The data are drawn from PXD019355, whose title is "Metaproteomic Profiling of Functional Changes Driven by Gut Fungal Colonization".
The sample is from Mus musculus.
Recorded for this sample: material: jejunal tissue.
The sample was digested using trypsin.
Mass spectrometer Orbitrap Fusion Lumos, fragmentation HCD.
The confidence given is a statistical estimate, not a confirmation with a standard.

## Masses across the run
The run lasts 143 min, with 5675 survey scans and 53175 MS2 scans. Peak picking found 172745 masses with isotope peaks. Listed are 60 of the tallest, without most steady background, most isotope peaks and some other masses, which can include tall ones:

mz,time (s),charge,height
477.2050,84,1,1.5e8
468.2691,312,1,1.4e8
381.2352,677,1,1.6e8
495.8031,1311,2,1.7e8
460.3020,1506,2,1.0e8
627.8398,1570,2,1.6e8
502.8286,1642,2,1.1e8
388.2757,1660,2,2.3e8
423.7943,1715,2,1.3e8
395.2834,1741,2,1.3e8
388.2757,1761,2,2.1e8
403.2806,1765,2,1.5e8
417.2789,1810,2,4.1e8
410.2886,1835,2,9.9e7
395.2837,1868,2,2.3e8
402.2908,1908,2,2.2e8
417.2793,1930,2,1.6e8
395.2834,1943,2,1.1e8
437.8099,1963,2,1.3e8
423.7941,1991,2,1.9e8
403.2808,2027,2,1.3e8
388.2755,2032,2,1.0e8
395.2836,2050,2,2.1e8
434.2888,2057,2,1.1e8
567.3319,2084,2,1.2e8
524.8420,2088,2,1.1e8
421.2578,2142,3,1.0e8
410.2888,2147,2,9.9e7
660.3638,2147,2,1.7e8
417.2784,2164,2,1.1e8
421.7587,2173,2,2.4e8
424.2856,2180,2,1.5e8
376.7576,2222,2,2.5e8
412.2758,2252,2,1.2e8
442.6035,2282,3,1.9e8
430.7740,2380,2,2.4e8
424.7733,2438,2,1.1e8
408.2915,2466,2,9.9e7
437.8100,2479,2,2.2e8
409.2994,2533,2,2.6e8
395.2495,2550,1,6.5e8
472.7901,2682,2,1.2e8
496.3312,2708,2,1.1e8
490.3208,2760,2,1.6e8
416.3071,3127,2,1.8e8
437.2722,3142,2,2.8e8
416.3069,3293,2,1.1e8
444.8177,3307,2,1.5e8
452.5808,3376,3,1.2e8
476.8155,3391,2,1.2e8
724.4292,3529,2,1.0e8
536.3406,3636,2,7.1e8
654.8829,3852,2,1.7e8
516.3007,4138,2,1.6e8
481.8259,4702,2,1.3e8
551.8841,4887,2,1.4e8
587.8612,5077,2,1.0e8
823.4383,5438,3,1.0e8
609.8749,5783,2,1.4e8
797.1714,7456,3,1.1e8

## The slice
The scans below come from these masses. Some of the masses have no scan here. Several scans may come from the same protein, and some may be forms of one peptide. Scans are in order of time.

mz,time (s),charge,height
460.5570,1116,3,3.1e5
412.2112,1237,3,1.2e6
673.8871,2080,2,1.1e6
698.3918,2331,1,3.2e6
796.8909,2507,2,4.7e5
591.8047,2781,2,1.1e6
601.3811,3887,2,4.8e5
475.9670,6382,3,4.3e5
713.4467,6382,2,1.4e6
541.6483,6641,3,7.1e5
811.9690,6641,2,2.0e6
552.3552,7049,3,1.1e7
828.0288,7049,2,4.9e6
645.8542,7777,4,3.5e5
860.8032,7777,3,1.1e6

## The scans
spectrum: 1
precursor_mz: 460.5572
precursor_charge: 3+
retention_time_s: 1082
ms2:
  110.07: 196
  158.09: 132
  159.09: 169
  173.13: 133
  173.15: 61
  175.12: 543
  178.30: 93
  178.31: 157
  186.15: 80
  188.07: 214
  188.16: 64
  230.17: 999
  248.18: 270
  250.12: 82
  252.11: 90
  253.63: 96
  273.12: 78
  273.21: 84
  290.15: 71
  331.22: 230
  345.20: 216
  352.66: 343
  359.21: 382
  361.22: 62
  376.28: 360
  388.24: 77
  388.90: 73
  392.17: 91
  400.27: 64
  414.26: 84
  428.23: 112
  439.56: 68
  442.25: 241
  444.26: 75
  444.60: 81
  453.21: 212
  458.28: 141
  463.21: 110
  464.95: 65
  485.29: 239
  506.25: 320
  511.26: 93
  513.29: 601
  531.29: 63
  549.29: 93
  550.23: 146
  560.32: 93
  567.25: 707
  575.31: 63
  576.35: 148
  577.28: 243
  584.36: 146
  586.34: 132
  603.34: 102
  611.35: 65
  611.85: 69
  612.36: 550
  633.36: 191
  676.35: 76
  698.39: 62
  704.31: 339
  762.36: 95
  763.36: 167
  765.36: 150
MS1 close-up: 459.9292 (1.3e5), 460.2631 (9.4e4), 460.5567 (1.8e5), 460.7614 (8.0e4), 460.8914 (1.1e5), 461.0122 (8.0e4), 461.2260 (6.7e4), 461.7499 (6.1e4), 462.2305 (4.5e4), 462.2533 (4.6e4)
Fragment annotation: 175.12 (y1), 290.15 (y2), 453.21 (y3), 567.25 (y4), 704.31 (y5), 352.66 (y5^2+), 359.21 (b1), 506.25 (b2), 577.28 (b3), 676.35 (b4), 158.09 (y1-NH3), 273.12 (y2-NH3), 550.23 (y4-NH3), 442.25 (b2-CH4SO), 513.29 (b3-CH4SO), 612.36 (b4-CH4SO), 331.22 (a1), 549.29 (a3), 110.07 (imm. H), 230.17 (whole tag)
Best match: (tmt)-EM(ox)AVHNYDR
Estimated confidence: firm, 99%
Protein: Microsomal triglyceride transfer protein large subunit (Mttp, O08601)

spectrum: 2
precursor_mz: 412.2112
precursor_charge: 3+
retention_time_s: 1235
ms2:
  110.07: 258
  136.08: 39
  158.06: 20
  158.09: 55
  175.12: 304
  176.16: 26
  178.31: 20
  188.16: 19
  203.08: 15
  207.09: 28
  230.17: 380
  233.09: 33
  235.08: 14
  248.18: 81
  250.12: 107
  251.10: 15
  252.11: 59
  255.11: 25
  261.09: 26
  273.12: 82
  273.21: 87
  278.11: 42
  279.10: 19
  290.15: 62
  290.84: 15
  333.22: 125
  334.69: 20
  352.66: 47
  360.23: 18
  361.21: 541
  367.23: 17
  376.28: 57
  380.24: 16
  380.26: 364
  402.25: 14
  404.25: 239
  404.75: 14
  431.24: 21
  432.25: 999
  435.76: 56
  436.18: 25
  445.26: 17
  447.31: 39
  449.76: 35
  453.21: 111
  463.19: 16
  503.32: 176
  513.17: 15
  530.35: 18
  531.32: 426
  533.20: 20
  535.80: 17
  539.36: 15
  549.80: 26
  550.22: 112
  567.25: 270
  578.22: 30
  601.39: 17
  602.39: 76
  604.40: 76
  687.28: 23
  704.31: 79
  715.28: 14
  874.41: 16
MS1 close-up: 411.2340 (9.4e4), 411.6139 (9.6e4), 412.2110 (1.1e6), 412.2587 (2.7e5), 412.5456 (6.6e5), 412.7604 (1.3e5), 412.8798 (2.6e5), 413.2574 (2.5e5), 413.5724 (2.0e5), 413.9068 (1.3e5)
Relative to scan 1, this peptide measures about 145.04 Da lighter. The peaks in common include that scan's y1, y2, y3, y4, y5 and y5^2+. Moved by the same mass: that scan's b2 to 361.21 (b1 here), b3 to 432.25 (b2 here), b4 to 531.32 (b3 here).
Fragment annotation: 175.12 (y1), 290.15 (y2), 453.21 (y3), 567.25 (y4), 704.31 (y5), 352.66 (y5^2+), 874.41 (y7), 361.21 (b1), 432.25 (b2), 531.32 (b3), 334.69 (b4^2+), 158.09 (y1-NH3), 273.12 (y2-NH3), 436.18 (y3-NH3), 550.22 (y4-NH3), 687.28 (y5-NH3), 333.22 (a1), 404.25 (a2), 503.32 (a3), 250.12 (NY-CO internal), 251.10 (YD-CO internal), 252.11 (HN internal), 278.11 (NY internal), 279.10 (YD internal), 110.07 (imm. H), 136.08 (imm. Y), 230.17 (whole tag)
Best match: (tmt)-MAVHNYDR
Estimated confidence: firm, 99%
Protein: Microsomal triglyceride transfer protein large subunit (Mttp, O08601)

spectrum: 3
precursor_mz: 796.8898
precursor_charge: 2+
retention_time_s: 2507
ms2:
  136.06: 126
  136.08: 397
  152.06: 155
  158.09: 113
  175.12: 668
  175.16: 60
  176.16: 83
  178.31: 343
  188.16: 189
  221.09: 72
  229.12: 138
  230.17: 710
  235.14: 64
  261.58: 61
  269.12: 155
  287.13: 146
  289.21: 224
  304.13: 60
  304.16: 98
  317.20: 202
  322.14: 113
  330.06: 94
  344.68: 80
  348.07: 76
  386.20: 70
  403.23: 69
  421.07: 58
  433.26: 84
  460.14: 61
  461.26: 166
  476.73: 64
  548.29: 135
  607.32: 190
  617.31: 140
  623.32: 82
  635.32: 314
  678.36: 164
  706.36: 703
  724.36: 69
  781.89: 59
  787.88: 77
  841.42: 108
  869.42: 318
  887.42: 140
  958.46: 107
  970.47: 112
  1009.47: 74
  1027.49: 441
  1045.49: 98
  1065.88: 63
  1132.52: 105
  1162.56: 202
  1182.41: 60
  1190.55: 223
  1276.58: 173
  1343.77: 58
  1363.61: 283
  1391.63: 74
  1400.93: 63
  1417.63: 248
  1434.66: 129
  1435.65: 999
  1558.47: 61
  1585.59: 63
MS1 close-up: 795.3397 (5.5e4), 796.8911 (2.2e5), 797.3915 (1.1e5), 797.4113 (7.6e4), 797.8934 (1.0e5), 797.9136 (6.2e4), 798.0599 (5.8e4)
Fragment annotation: 175.12 (y1), 304.16 (y2), 403.23 (y3), 623.32 (y5), 724.36 (y6), 887.42 (y7), 958.46 (y8), 1045.49 (y9), 1132.52 (y10), 1276.58 (y12), 317.20 (b1), 461.26 (b3), 548.29 (b4), 635.32 (b5), 706.36 (b6), 869.42 (b7), 970.47 (b8), 1027.49 (b9), 1190.55 (b10), 158.09 (y1-NH3), 287.13 (y2-NH3), 386.20 (y3-NH3), 617.31 (b5-H2O), 1009.47 (b9-H2O), 289.21 (a1), 433.26 (a3), 607.32 (a5), 678.36 (a6), 841.42 (a7), 1162.56 (a10), 787.88 (p-H2O^2+), 221.09 (GY internal), 229.12 (VE internal), 304.13 (SAY-H2O internal), 322.14 (SAY internal), 136.08 (imm. Y), 230.17 (whole tag)
Best match: (tmt)-SGSSSAYTGYVER
Estimated confidence: firm, 99%
Protein: Microsomal triglyceride transfer protein large subunit (Mttp, O08601)

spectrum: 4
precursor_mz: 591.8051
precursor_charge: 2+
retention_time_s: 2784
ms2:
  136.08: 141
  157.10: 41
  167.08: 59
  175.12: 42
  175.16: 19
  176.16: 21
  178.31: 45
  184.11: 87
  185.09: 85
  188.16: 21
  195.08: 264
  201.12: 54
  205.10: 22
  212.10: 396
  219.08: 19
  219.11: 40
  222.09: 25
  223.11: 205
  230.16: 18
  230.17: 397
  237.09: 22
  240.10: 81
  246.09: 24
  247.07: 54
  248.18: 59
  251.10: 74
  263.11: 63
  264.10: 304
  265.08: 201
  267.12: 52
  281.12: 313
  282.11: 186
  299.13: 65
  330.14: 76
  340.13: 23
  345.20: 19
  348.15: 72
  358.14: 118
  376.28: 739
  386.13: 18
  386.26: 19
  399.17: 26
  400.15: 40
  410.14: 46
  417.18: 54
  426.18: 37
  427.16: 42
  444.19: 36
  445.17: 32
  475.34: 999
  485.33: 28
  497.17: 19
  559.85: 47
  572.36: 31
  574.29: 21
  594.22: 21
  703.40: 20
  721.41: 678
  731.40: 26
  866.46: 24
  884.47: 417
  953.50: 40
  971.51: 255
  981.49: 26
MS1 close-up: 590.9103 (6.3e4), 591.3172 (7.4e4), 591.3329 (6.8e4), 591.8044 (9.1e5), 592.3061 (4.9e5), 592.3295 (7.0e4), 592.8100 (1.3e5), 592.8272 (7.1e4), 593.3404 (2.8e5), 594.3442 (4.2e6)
Fragment annotation: 376.28 (y1), 475.34 (y2), 721.41 (y4), 884.47 (y5), 971.51 (y6), 212.10 (b2), 299.13 (b3), 572.36 (y3-H2O), 703.40 (y4-H2O), 866.46 (y5-H2O), 953.50 (y6-H2O), 195.08 (b2-NH3), 281.12 (b3-H2O), 282.11 (b3-NH3), 444.19 (b4-H2O), 445.17 (b4-NH3), 184.11 (a2), 157.10 (PS-CO internal), 167.08 (PS-H2O internal), 185.09 (PS internal), 219.08 (MD-CO internal), 223.11 (SY-CO internal), 247.07 (MD internal), 251.10 (SY internal), 330.14 (PSY-H2O internal), 348.15 (PSY internal), 410.14 (YMD internal), 497.17 (SYMD internal), 594.22 (PSYMD internal), 136.08 (imm. Y), 230.17 (whole tag)
Best match: NPSYMDVK(tmt)
Estimated confidence: firm, 99%
Protein: Microsomal triglyceride transfer protein large subunit (Mttp, O08601)

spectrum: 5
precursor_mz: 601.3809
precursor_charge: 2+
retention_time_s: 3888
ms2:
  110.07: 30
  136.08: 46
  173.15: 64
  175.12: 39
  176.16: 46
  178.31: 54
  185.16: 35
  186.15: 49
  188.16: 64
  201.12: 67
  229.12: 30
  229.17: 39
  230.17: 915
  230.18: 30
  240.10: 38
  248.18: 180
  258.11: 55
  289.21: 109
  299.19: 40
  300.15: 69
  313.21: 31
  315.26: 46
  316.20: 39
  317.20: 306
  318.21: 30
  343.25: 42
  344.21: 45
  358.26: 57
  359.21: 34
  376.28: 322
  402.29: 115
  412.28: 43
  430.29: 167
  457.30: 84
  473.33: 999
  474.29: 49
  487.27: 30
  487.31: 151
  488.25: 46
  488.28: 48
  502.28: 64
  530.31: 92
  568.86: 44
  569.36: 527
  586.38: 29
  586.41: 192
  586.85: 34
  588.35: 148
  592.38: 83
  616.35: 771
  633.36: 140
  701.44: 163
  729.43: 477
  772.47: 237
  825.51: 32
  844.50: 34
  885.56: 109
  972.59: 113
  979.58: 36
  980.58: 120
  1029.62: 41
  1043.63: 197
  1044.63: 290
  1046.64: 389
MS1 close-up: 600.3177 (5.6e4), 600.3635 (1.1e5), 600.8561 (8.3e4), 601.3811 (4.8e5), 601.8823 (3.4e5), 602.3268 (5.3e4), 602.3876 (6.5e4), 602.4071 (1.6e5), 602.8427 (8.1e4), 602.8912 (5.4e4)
Fragment annotation: 376.28 (y1), 473.33 (y2), 586.41 (y3), 772.47 (y5), 885.56 (y6), 317.20 (b1), 430.29 (b2), 487.31 (b3), 616.35 (b4), 729.43 (b5), 358.26 (y1-H2O), 412.28 (b2-H2O), 289.21 (a1), 402.29 (a2), 588.35 (a4), 701.44 (a5), 592.38 (p-H2O^2+), 300.15 (IGE internal), 230.17 (whole tag)
Best match: (tmt)-SIGELPK(tmt)
Estimated confidence: firm, 99%
Protein: Microsomal triglyceride transfer protein large subunit (Mttp, O08601)

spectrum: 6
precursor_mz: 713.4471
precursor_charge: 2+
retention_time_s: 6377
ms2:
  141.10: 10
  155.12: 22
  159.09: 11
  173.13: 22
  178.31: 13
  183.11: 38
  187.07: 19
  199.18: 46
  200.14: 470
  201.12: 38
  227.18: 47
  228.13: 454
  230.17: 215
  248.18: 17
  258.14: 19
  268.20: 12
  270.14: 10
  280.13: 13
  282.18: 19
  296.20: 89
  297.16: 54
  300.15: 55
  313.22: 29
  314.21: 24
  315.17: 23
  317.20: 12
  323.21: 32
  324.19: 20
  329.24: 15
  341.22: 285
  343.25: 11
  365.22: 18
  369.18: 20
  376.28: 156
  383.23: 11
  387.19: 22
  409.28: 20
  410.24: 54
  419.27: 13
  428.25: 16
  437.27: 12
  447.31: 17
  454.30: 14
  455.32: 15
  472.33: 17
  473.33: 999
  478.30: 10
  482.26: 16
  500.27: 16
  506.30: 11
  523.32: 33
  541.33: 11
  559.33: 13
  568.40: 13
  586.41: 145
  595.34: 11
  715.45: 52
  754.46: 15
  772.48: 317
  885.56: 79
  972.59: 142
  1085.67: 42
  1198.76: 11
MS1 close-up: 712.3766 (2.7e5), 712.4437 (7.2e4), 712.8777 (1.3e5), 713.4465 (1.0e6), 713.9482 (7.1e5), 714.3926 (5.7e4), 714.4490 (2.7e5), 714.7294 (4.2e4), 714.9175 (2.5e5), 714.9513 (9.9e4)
Compared with scan 5, this peptide measures about 224.13 Da heavier. Recurring here: that scan's y1, y2, y3, y5 and y6. Shifted by that mass: that scan's b1 to 541.33 (b5 here).
Fragment annotation: 376.28 (y1), 473.33 (y2), 586.41 (y3), 715.45 (y4), 772.48 (y5), 885.56 (y6), 972.59 (y7), 1085.67 (y8), 1198.76 (y9), 228.13 (b2), 341.22 (b3), 454.30 (b4), 541.33 (b5), 455.32 (y2-H2O), 568.40 (y3-H2O), 754.46 (y5-H2O), 323.21 (b3-H2O), 324.19 (b3-NH3), 437.27 (b4-NH3), 523.32 (b5-H2O), 200.14 (a2), 313.22 (a3), 173.13 (LS-CO internal), 183.11 (LS-H2O internal), 187.07 (GE internal), 199.18 (IL-CO internal), 201.12 (LS internal), 227.18 (IL internal), 258.14 (SIG internal), 296.20 (LLS-H2O internal), 300.15 (IGE internal), 314.21 (LLS internal), 387.19 (SIGE internal), 230.17 (whole tag)
Best match: NILLSIGELPK(tmt)
Estimated confidence: firm, 99%
Protein: Microsomal triglyceride transfer protein large subunit (Mttp, O08601)

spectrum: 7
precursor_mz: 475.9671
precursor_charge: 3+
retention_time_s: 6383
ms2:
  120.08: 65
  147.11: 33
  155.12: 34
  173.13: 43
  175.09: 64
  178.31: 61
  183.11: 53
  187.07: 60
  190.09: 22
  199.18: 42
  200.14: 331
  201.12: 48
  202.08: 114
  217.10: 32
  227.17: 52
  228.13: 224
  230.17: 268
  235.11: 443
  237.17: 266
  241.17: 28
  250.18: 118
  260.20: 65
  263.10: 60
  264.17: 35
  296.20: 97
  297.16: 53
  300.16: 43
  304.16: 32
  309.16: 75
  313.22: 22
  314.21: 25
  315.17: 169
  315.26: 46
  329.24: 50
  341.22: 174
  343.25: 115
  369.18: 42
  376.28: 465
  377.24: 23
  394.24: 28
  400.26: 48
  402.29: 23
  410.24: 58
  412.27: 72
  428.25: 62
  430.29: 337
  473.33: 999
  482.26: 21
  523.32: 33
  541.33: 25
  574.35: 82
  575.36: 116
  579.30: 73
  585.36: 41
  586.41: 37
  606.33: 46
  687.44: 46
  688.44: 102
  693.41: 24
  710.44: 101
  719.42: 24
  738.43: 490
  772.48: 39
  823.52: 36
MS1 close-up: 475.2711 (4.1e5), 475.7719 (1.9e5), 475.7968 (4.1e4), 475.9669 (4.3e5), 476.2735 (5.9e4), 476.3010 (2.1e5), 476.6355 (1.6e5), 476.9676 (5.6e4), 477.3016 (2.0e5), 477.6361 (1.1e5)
The same neutral mass as scan 6, at another charge and at about the same time. The peaks in common include that scan's b2, b3, b5, y1, y2, y3 and y5.
Fragment annotation: 376.28 (y1), 473.33 (y2), 237.17 (y2^2+), 586.41 (y3), 772.48 (y5), 400.26 (y9^3+), 228.13 (b2), 341.22 (b3), 541.33 (b5), 523.32 (b5-H2O), 200.14 (a2), 313.22 (a3), 296.20 (LLS-H2O internal), 300.16 (IGE internal), 314.21 (LLS internal), 230.17 (whole tag)
Best match: NILLSIGELPK(tmt)
Estimated confidence: firm, 98%
Protein: Microsomal triglyceride transfer protein large subunit (Mttp, O08601)

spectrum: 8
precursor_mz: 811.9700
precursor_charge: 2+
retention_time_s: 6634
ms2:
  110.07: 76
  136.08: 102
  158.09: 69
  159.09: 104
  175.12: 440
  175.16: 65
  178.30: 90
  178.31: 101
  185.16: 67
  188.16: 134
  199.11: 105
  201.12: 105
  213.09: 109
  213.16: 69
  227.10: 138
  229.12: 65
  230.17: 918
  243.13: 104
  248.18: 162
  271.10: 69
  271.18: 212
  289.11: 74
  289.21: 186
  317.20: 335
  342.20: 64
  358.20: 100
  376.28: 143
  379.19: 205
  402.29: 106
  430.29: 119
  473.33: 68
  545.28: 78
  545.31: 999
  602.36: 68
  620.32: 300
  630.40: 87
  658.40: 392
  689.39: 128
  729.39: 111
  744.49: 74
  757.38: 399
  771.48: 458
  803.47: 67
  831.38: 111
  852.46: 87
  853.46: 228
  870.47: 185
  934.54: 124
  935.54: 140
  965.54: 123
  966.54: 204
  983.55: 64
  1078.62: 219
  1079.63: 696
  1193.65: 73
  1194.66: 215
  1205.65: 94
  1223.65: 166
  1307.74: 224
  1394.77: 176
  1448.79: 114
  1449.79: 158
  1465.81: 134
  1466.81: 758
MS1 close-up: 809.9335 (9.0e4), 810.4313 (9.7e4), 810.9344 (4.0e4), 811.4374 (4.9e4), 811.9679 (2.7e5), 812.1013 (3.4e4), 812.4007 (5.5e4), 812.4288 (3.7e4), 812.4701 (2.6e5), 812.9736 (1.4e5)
Fragment annotation: 175.12 (y1), 602.36 (y6), 689.39 (y7), 852.46 (y8), 965.54 (y9), 1078.62 (y10), 1193.65 (y11), 317.20 (b1), 430.29 (b2), 545.31 (b3), 658.40 (b4), 771.48 (b5), 934.54 (b6), 158.09 (y1-NH3), 271.18 (y2-NH3), 289.21 (a1), 402.29 (a2), 630.40 (a4), 289.11 (SGSG internal), 342.20 (LDI internal), 136.08 (imm. Y), 230.17 (whole tag), 935.54 (b6 isotope)
Best match: (tmt)-SLDILYSGSGILR
Estimated confidence: firm, 99%
Protein: Microsomal triglyceride transfer protein large subunit (Mttp, O08601)

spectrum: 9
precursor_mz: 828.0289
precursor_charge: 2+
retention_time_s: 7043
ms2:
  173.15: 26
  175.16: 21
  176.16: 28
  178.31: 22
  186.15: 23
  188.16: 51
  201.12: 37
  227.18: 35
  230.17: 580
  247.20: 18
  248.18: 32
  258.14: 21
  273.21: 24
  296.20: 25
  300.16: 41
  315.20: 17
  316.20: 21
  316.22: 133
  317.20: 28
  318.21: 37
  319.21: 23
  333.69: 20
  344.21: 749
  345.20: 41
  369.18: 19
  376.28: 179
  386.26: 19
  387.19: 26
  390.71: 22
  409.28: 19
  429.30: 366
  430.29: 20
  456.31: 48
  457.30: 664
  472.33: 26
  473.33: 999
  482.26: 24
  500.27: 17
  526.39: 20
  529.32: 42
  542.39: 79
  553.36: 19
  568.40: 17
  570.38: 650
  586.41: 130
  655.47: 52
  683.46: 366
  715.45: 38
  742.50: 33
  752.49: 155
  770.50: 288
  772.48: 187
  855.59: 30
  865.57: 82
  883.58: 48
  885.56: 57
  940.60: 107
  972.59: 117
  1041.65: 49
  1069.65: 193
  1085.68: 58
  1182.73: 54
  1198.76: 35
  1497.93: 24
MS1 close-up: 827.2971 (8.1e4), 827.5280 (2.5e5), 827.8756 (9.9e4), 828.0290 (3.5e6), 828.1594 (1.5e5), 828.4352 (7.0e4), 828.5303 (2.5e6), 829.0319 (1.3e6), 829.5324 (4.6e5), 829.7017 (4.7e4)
Against scan 6, this peptide measures about 229.16 Da heavier. Recurring here: scan 6's y2, y3, y4, y5, y6, y7, y8 and y9. Moved by the same mass: scan 6's b2 to 457.30, b3 to 570.38, b4 to 683.46, b5 to 770.50.
Fragment annotation: 376.28 (y1), 473.33 (y2), 586.41 (y3), 715.45 (y4), 772.48 (y5), 885.56 (y6), 972.59 (y7), 1085.68 (y8), 1198.76 (y9), 344.21 (b1), 457.30 (b2), 570.38 (b3), 683.46 (b4), 770.50 (b5), 883.58 (b6), 940.60 (b7), 1069.65 (b8), 1182.73 (b9), 568.40 (y3-H2O), 553.36 (b3-NH3), 752.49 (b5-H2O), 865.57 (b6-H2O), 316.22 (a1), 429.30 (a2), 542.39 (a3), 655.47 (a4), 742.50 (a5), 855.59 (a6), 1041.65 (a8), 201.12 (LS internal), 227.18 (IL internal), 258.14 (SIG internal), 300.16 (IGE internal), 387.19 (SIGE internal), 230.17 (whole tag)
Best match: (tmt)-NILLSIGELPK(tmt)
Estimated confidence: firm, 99%
Protein: Microsomal triglyceride transfer protein large subunit (Mttp, O08601)

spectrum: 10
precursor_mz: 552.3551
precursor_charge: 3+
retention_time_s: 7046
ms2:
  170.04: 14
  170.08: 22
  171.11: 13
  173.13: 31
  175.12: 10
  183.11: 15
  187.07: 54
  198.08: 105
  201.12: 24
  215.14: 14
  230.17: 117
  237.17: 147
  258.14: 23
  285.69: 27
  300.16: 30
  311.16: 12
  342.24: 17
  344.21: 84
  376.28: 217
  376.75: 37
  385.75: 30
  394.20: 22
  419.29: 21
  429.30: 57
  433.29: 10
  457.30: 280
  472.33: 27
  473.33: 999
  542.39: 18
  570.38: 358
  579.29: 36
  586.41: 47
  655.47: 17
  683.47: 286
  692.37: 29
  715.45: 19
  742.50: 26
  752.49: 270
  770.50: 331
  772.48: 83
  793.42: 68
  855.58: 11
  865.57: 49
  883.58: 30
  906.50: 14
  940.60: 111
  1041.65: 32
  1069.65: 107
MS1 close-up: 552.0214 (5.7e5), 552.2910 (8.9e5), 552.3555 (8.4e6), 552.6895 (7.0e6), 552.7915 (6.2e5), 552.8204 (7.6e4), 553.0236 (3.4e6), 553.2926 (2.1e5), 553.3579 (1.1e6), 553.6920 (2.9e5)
Same neutral mass as scan 9, at another charge and at about the same time. Recurring here: that scan's b6, b7, b8, y1, y2, y3, y4 and y5.
Fragment annotation: 376.28 (y1), 473.33 (y2), 237.17 (y2^2+), 586.41 (y3), 715.45 (y4), 772.48 (y5), 344.21 (b1), 457.30 (b2), 570.38 (b3), 683.47 (b4), 770.50 (b5), 883.58 (b6), 940.60 (b7), 1069.65 (b8), 752.49 (b5-H2O), 865.57 (b6-H2O), 429.30 (a2), 542.39 (a3), 655.47 (a4), 742.50 (a5), 855.58 (a6), 1041.65 (a8), 171.11 (IG internal), 173.13 (LS-CO internal), 183.11 (LS-H2O internal), 187.07 (GE internal), 201.12 (LS internal), 258.14 (SIG internal), 300.16 (IGE internal), 230.17 (whole tag)
Best match: (tmt)-NILLSIGELPK(tmt)
Estimated confidence: firm, 99%
Protein: Microsomal triglyceride transfer protein large subunit (Mttp, O08601)

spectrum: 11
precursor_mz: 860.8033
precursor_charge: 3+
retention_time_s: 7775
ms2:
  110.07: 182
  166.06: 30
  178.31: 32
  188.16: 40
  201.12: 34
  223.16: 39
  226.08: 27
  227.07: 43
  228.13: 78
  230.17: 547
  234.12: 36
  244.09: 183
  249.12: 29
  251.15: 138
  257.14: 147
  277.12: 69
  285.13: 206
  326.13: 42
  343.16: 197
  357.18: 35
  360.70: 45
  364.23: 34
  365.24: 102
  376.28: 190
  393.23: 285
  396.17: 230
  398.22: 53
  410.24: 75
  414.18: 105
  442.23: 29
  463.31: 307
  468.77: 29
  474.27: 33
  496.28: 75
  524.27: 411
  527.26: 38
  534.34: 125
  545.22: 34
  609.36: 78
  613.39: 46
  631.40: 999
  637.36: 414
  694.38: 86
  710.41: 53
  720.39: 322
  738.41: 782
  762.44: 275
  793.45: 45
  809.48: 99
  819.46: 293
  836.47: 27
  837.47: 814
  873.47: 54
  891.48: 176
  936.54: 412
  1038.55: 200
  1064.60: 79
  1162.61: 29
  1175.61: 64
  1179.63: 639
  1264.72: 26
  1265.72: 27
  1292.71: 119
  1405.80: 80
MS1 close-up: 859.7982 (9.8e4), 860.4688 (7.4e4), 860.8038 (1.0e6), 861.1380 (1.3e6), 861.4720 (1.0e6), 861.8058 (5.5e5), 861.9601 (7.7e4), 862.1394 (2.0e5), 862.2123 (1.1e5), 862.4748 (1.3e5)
Fragment annotation: 376.28 (y1), 463.31 (y2), 534.34 (y3), 631.40 (y4), 762.44 (y5), 891.48 (y6), 1038.55 (y7), 1175.61 (y8), 393.23 (b1), 524.27 (b2), 637.36 (b3), 738.41 (b4), 837.47 (b5), 936.54 (b6), 1064.60 (b7), 1179.63 (b8), 1292.71 (b9), 1405.80 (b10), 613.39 (y4-H2O), 873.47 (y6-H2O), 720.39 (b4-H2O), 819.46 (b5-H2O), 1162.61 (b8-NH3), 365.24 (a1), 496.28 (a2), 609.36 (a3), 710.41 (a4), 809.48 (a5), 1264.72 (a9), 201.12 (TV internal), 223.16 (LH-CO internal), 228.13 (VQ internal), 244.09 (QD internal), 249.12 (FE-CO internal), 251.15 (LH internal), 257.14 (HF-CO internal), 277.12 (FE internal), 285.13 (HF internal), 343.16 (VQD internal), 357.18 (QDI internal), 364.23 (ILH internal), 396.17 (HFE-H2O internal), 398.22 (LHF internal), 414.18 (HFE internal), 442.23 (VVQD internal), 527.26 (LHFE internal), 545.22 (HFEM internal), 110.07 (imm. H), 230.17 (whole tag), 1265.72 (a9 isotope)
Best match: (tmt)-YMLTVVQDILHFEMPASK(tmt)
Estimated confidence: firm, 99%
Protein: Microsomal triglyceride transfer protein large subunit (Mttp, O08601)

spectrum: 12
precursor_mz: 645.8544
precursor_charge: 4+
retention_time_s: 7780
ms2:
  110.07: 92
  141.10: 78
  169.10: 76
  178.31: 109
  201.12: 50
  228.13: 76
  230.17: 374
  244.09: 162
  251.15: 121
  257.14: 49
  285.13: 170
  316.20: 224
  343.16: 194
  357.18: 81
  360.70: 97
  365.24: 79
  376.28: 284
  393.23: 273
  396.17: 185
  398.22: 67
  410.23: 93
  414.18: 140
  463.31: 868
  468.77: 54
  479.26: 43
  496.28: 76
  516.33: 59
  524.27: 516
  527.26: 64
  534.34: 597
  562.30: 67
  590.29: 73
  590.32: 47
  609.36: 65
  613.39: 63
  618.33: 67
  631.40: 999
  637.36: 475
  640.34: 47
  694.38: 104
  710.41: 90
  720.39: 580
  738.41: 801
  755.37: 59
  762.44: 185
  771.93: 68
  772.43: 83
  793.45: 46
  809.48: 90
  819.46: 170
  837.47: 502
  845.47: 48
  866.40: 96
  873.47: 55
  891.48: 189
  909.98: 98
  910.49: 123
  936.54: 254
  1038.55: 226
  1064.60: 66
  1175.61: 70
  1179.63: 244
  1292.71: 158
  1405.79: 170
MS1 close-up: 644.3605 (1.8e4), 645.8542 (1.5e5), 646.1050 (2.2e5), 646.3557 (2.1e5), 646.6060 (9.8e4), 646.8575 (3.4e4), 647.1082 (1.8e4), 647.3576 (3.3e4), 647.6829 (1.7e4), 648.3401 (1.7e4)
Same neutral mass as scan 11, at another charge and at about the same time. Recurring here: that scan's y1, y2, y3, y4, y5, y6, y7 and y8.
Fragment annotation: 376.28 (y1), 463.31 (y2), 534.34 (y3), 631.40 (y4), 316.20 (y4^2+), 762.44 (y5), 891.48 (y6), 1038.55 (y7), 1175.61 (y8), 393.23 (b1), 524.27 (b2), 637.36 (b3), 738.41 (b4), 837.47 (b5), 936.54 (b6), 1064.60 (b7), 1179.63 (b8), 1292.71 (b9), 1405.79 (b10), 771.93 (b11^2+), 845.47 (b12^2+), 909.98 (b13^2+), 516.33 (y3-H2O), 613.39 (y4-H2O), 873.47 (y6-H2O), 720.39 (b4-H2O), 819.46 (b5-H2O), 365.24 (a1), 496.28 (a2), 609.36 (a3), 710.41 (a4), 809.48 (a5), 141.10 (PA-CO internal), 169.10 (PA internal), 201.12 (TV internal), 228.13 (VQ internal), 244.09 (QD internal), 251.15 (LH internal), 257.14 (HF-CO internal), 285.13 (HF internal), 343.16 (VQD internal), 357.18 (QDI internal), 396.17 (HFE-H2O internal), 398.22 (LHF internal), 414.18 (HFE internal), 479.26 (DILH internal), 527.26 (LHFE internal), 110.07 (imm. H), 230.17 (whole tag), 772.43 (b11^2+ isotope), 910.49 (b13^2+ isotope)
Best match: (tmt)-YMLTVVQDILHFEMPASK(tmt)
Estimated confidence: firm, 99%
Protein: Microsomal triglyceride transfer protein large subunit (Mttp, O08601)

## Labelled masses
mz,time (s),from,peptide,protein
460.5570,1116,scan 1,(tmt)-EM(ox)AVHNYDR,Mttp
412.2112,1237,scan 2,(tmt)-MAVHNYDR,Mttp
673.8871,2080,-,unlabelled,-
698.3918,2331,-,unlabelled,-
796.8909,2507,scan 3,(tmt)-SGSSSAYTGYVER,Mttp
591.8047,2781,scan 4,NPSYMDVK(tmt),Mttp
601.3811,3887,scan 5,(tmt)-SIGELPK(tmt),Mttp
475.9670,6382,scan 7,NILLSIGELPK(tmt),Mttp
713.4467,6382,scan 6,NILLSIGELPK(tmt),Mttp
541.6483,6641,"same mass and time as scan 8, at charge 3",(tmt)-SLDILYSGSGILR,Mttp
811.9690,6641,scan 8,(tmt)-SLDILYSGSGILR,Mttp
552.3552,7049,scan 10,(tmt)-NILLSIGELPK(tmt),Mttp
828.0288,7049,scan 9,(tmt)-NILLSIGELPK(tmt),Mttp
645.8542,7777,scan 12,(tmt)-YMLTVVQDILHFEMPASK(tmt),Mttp
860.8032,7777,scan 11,(tmt)-YMLTVVQDILHFEMPASK(tmt),Mttp

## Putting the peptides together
- Scans 1, 2, 3, 4, 5, 6, 7, 8, 9, 10, 11 and 12: 8 peptides of Microsomal triglyceride transfer protein large subunit (Mttp, O08601). These scans cover residues 550-568, 573-590, 598-606, 610-622 and 631-643 of its 894 residues.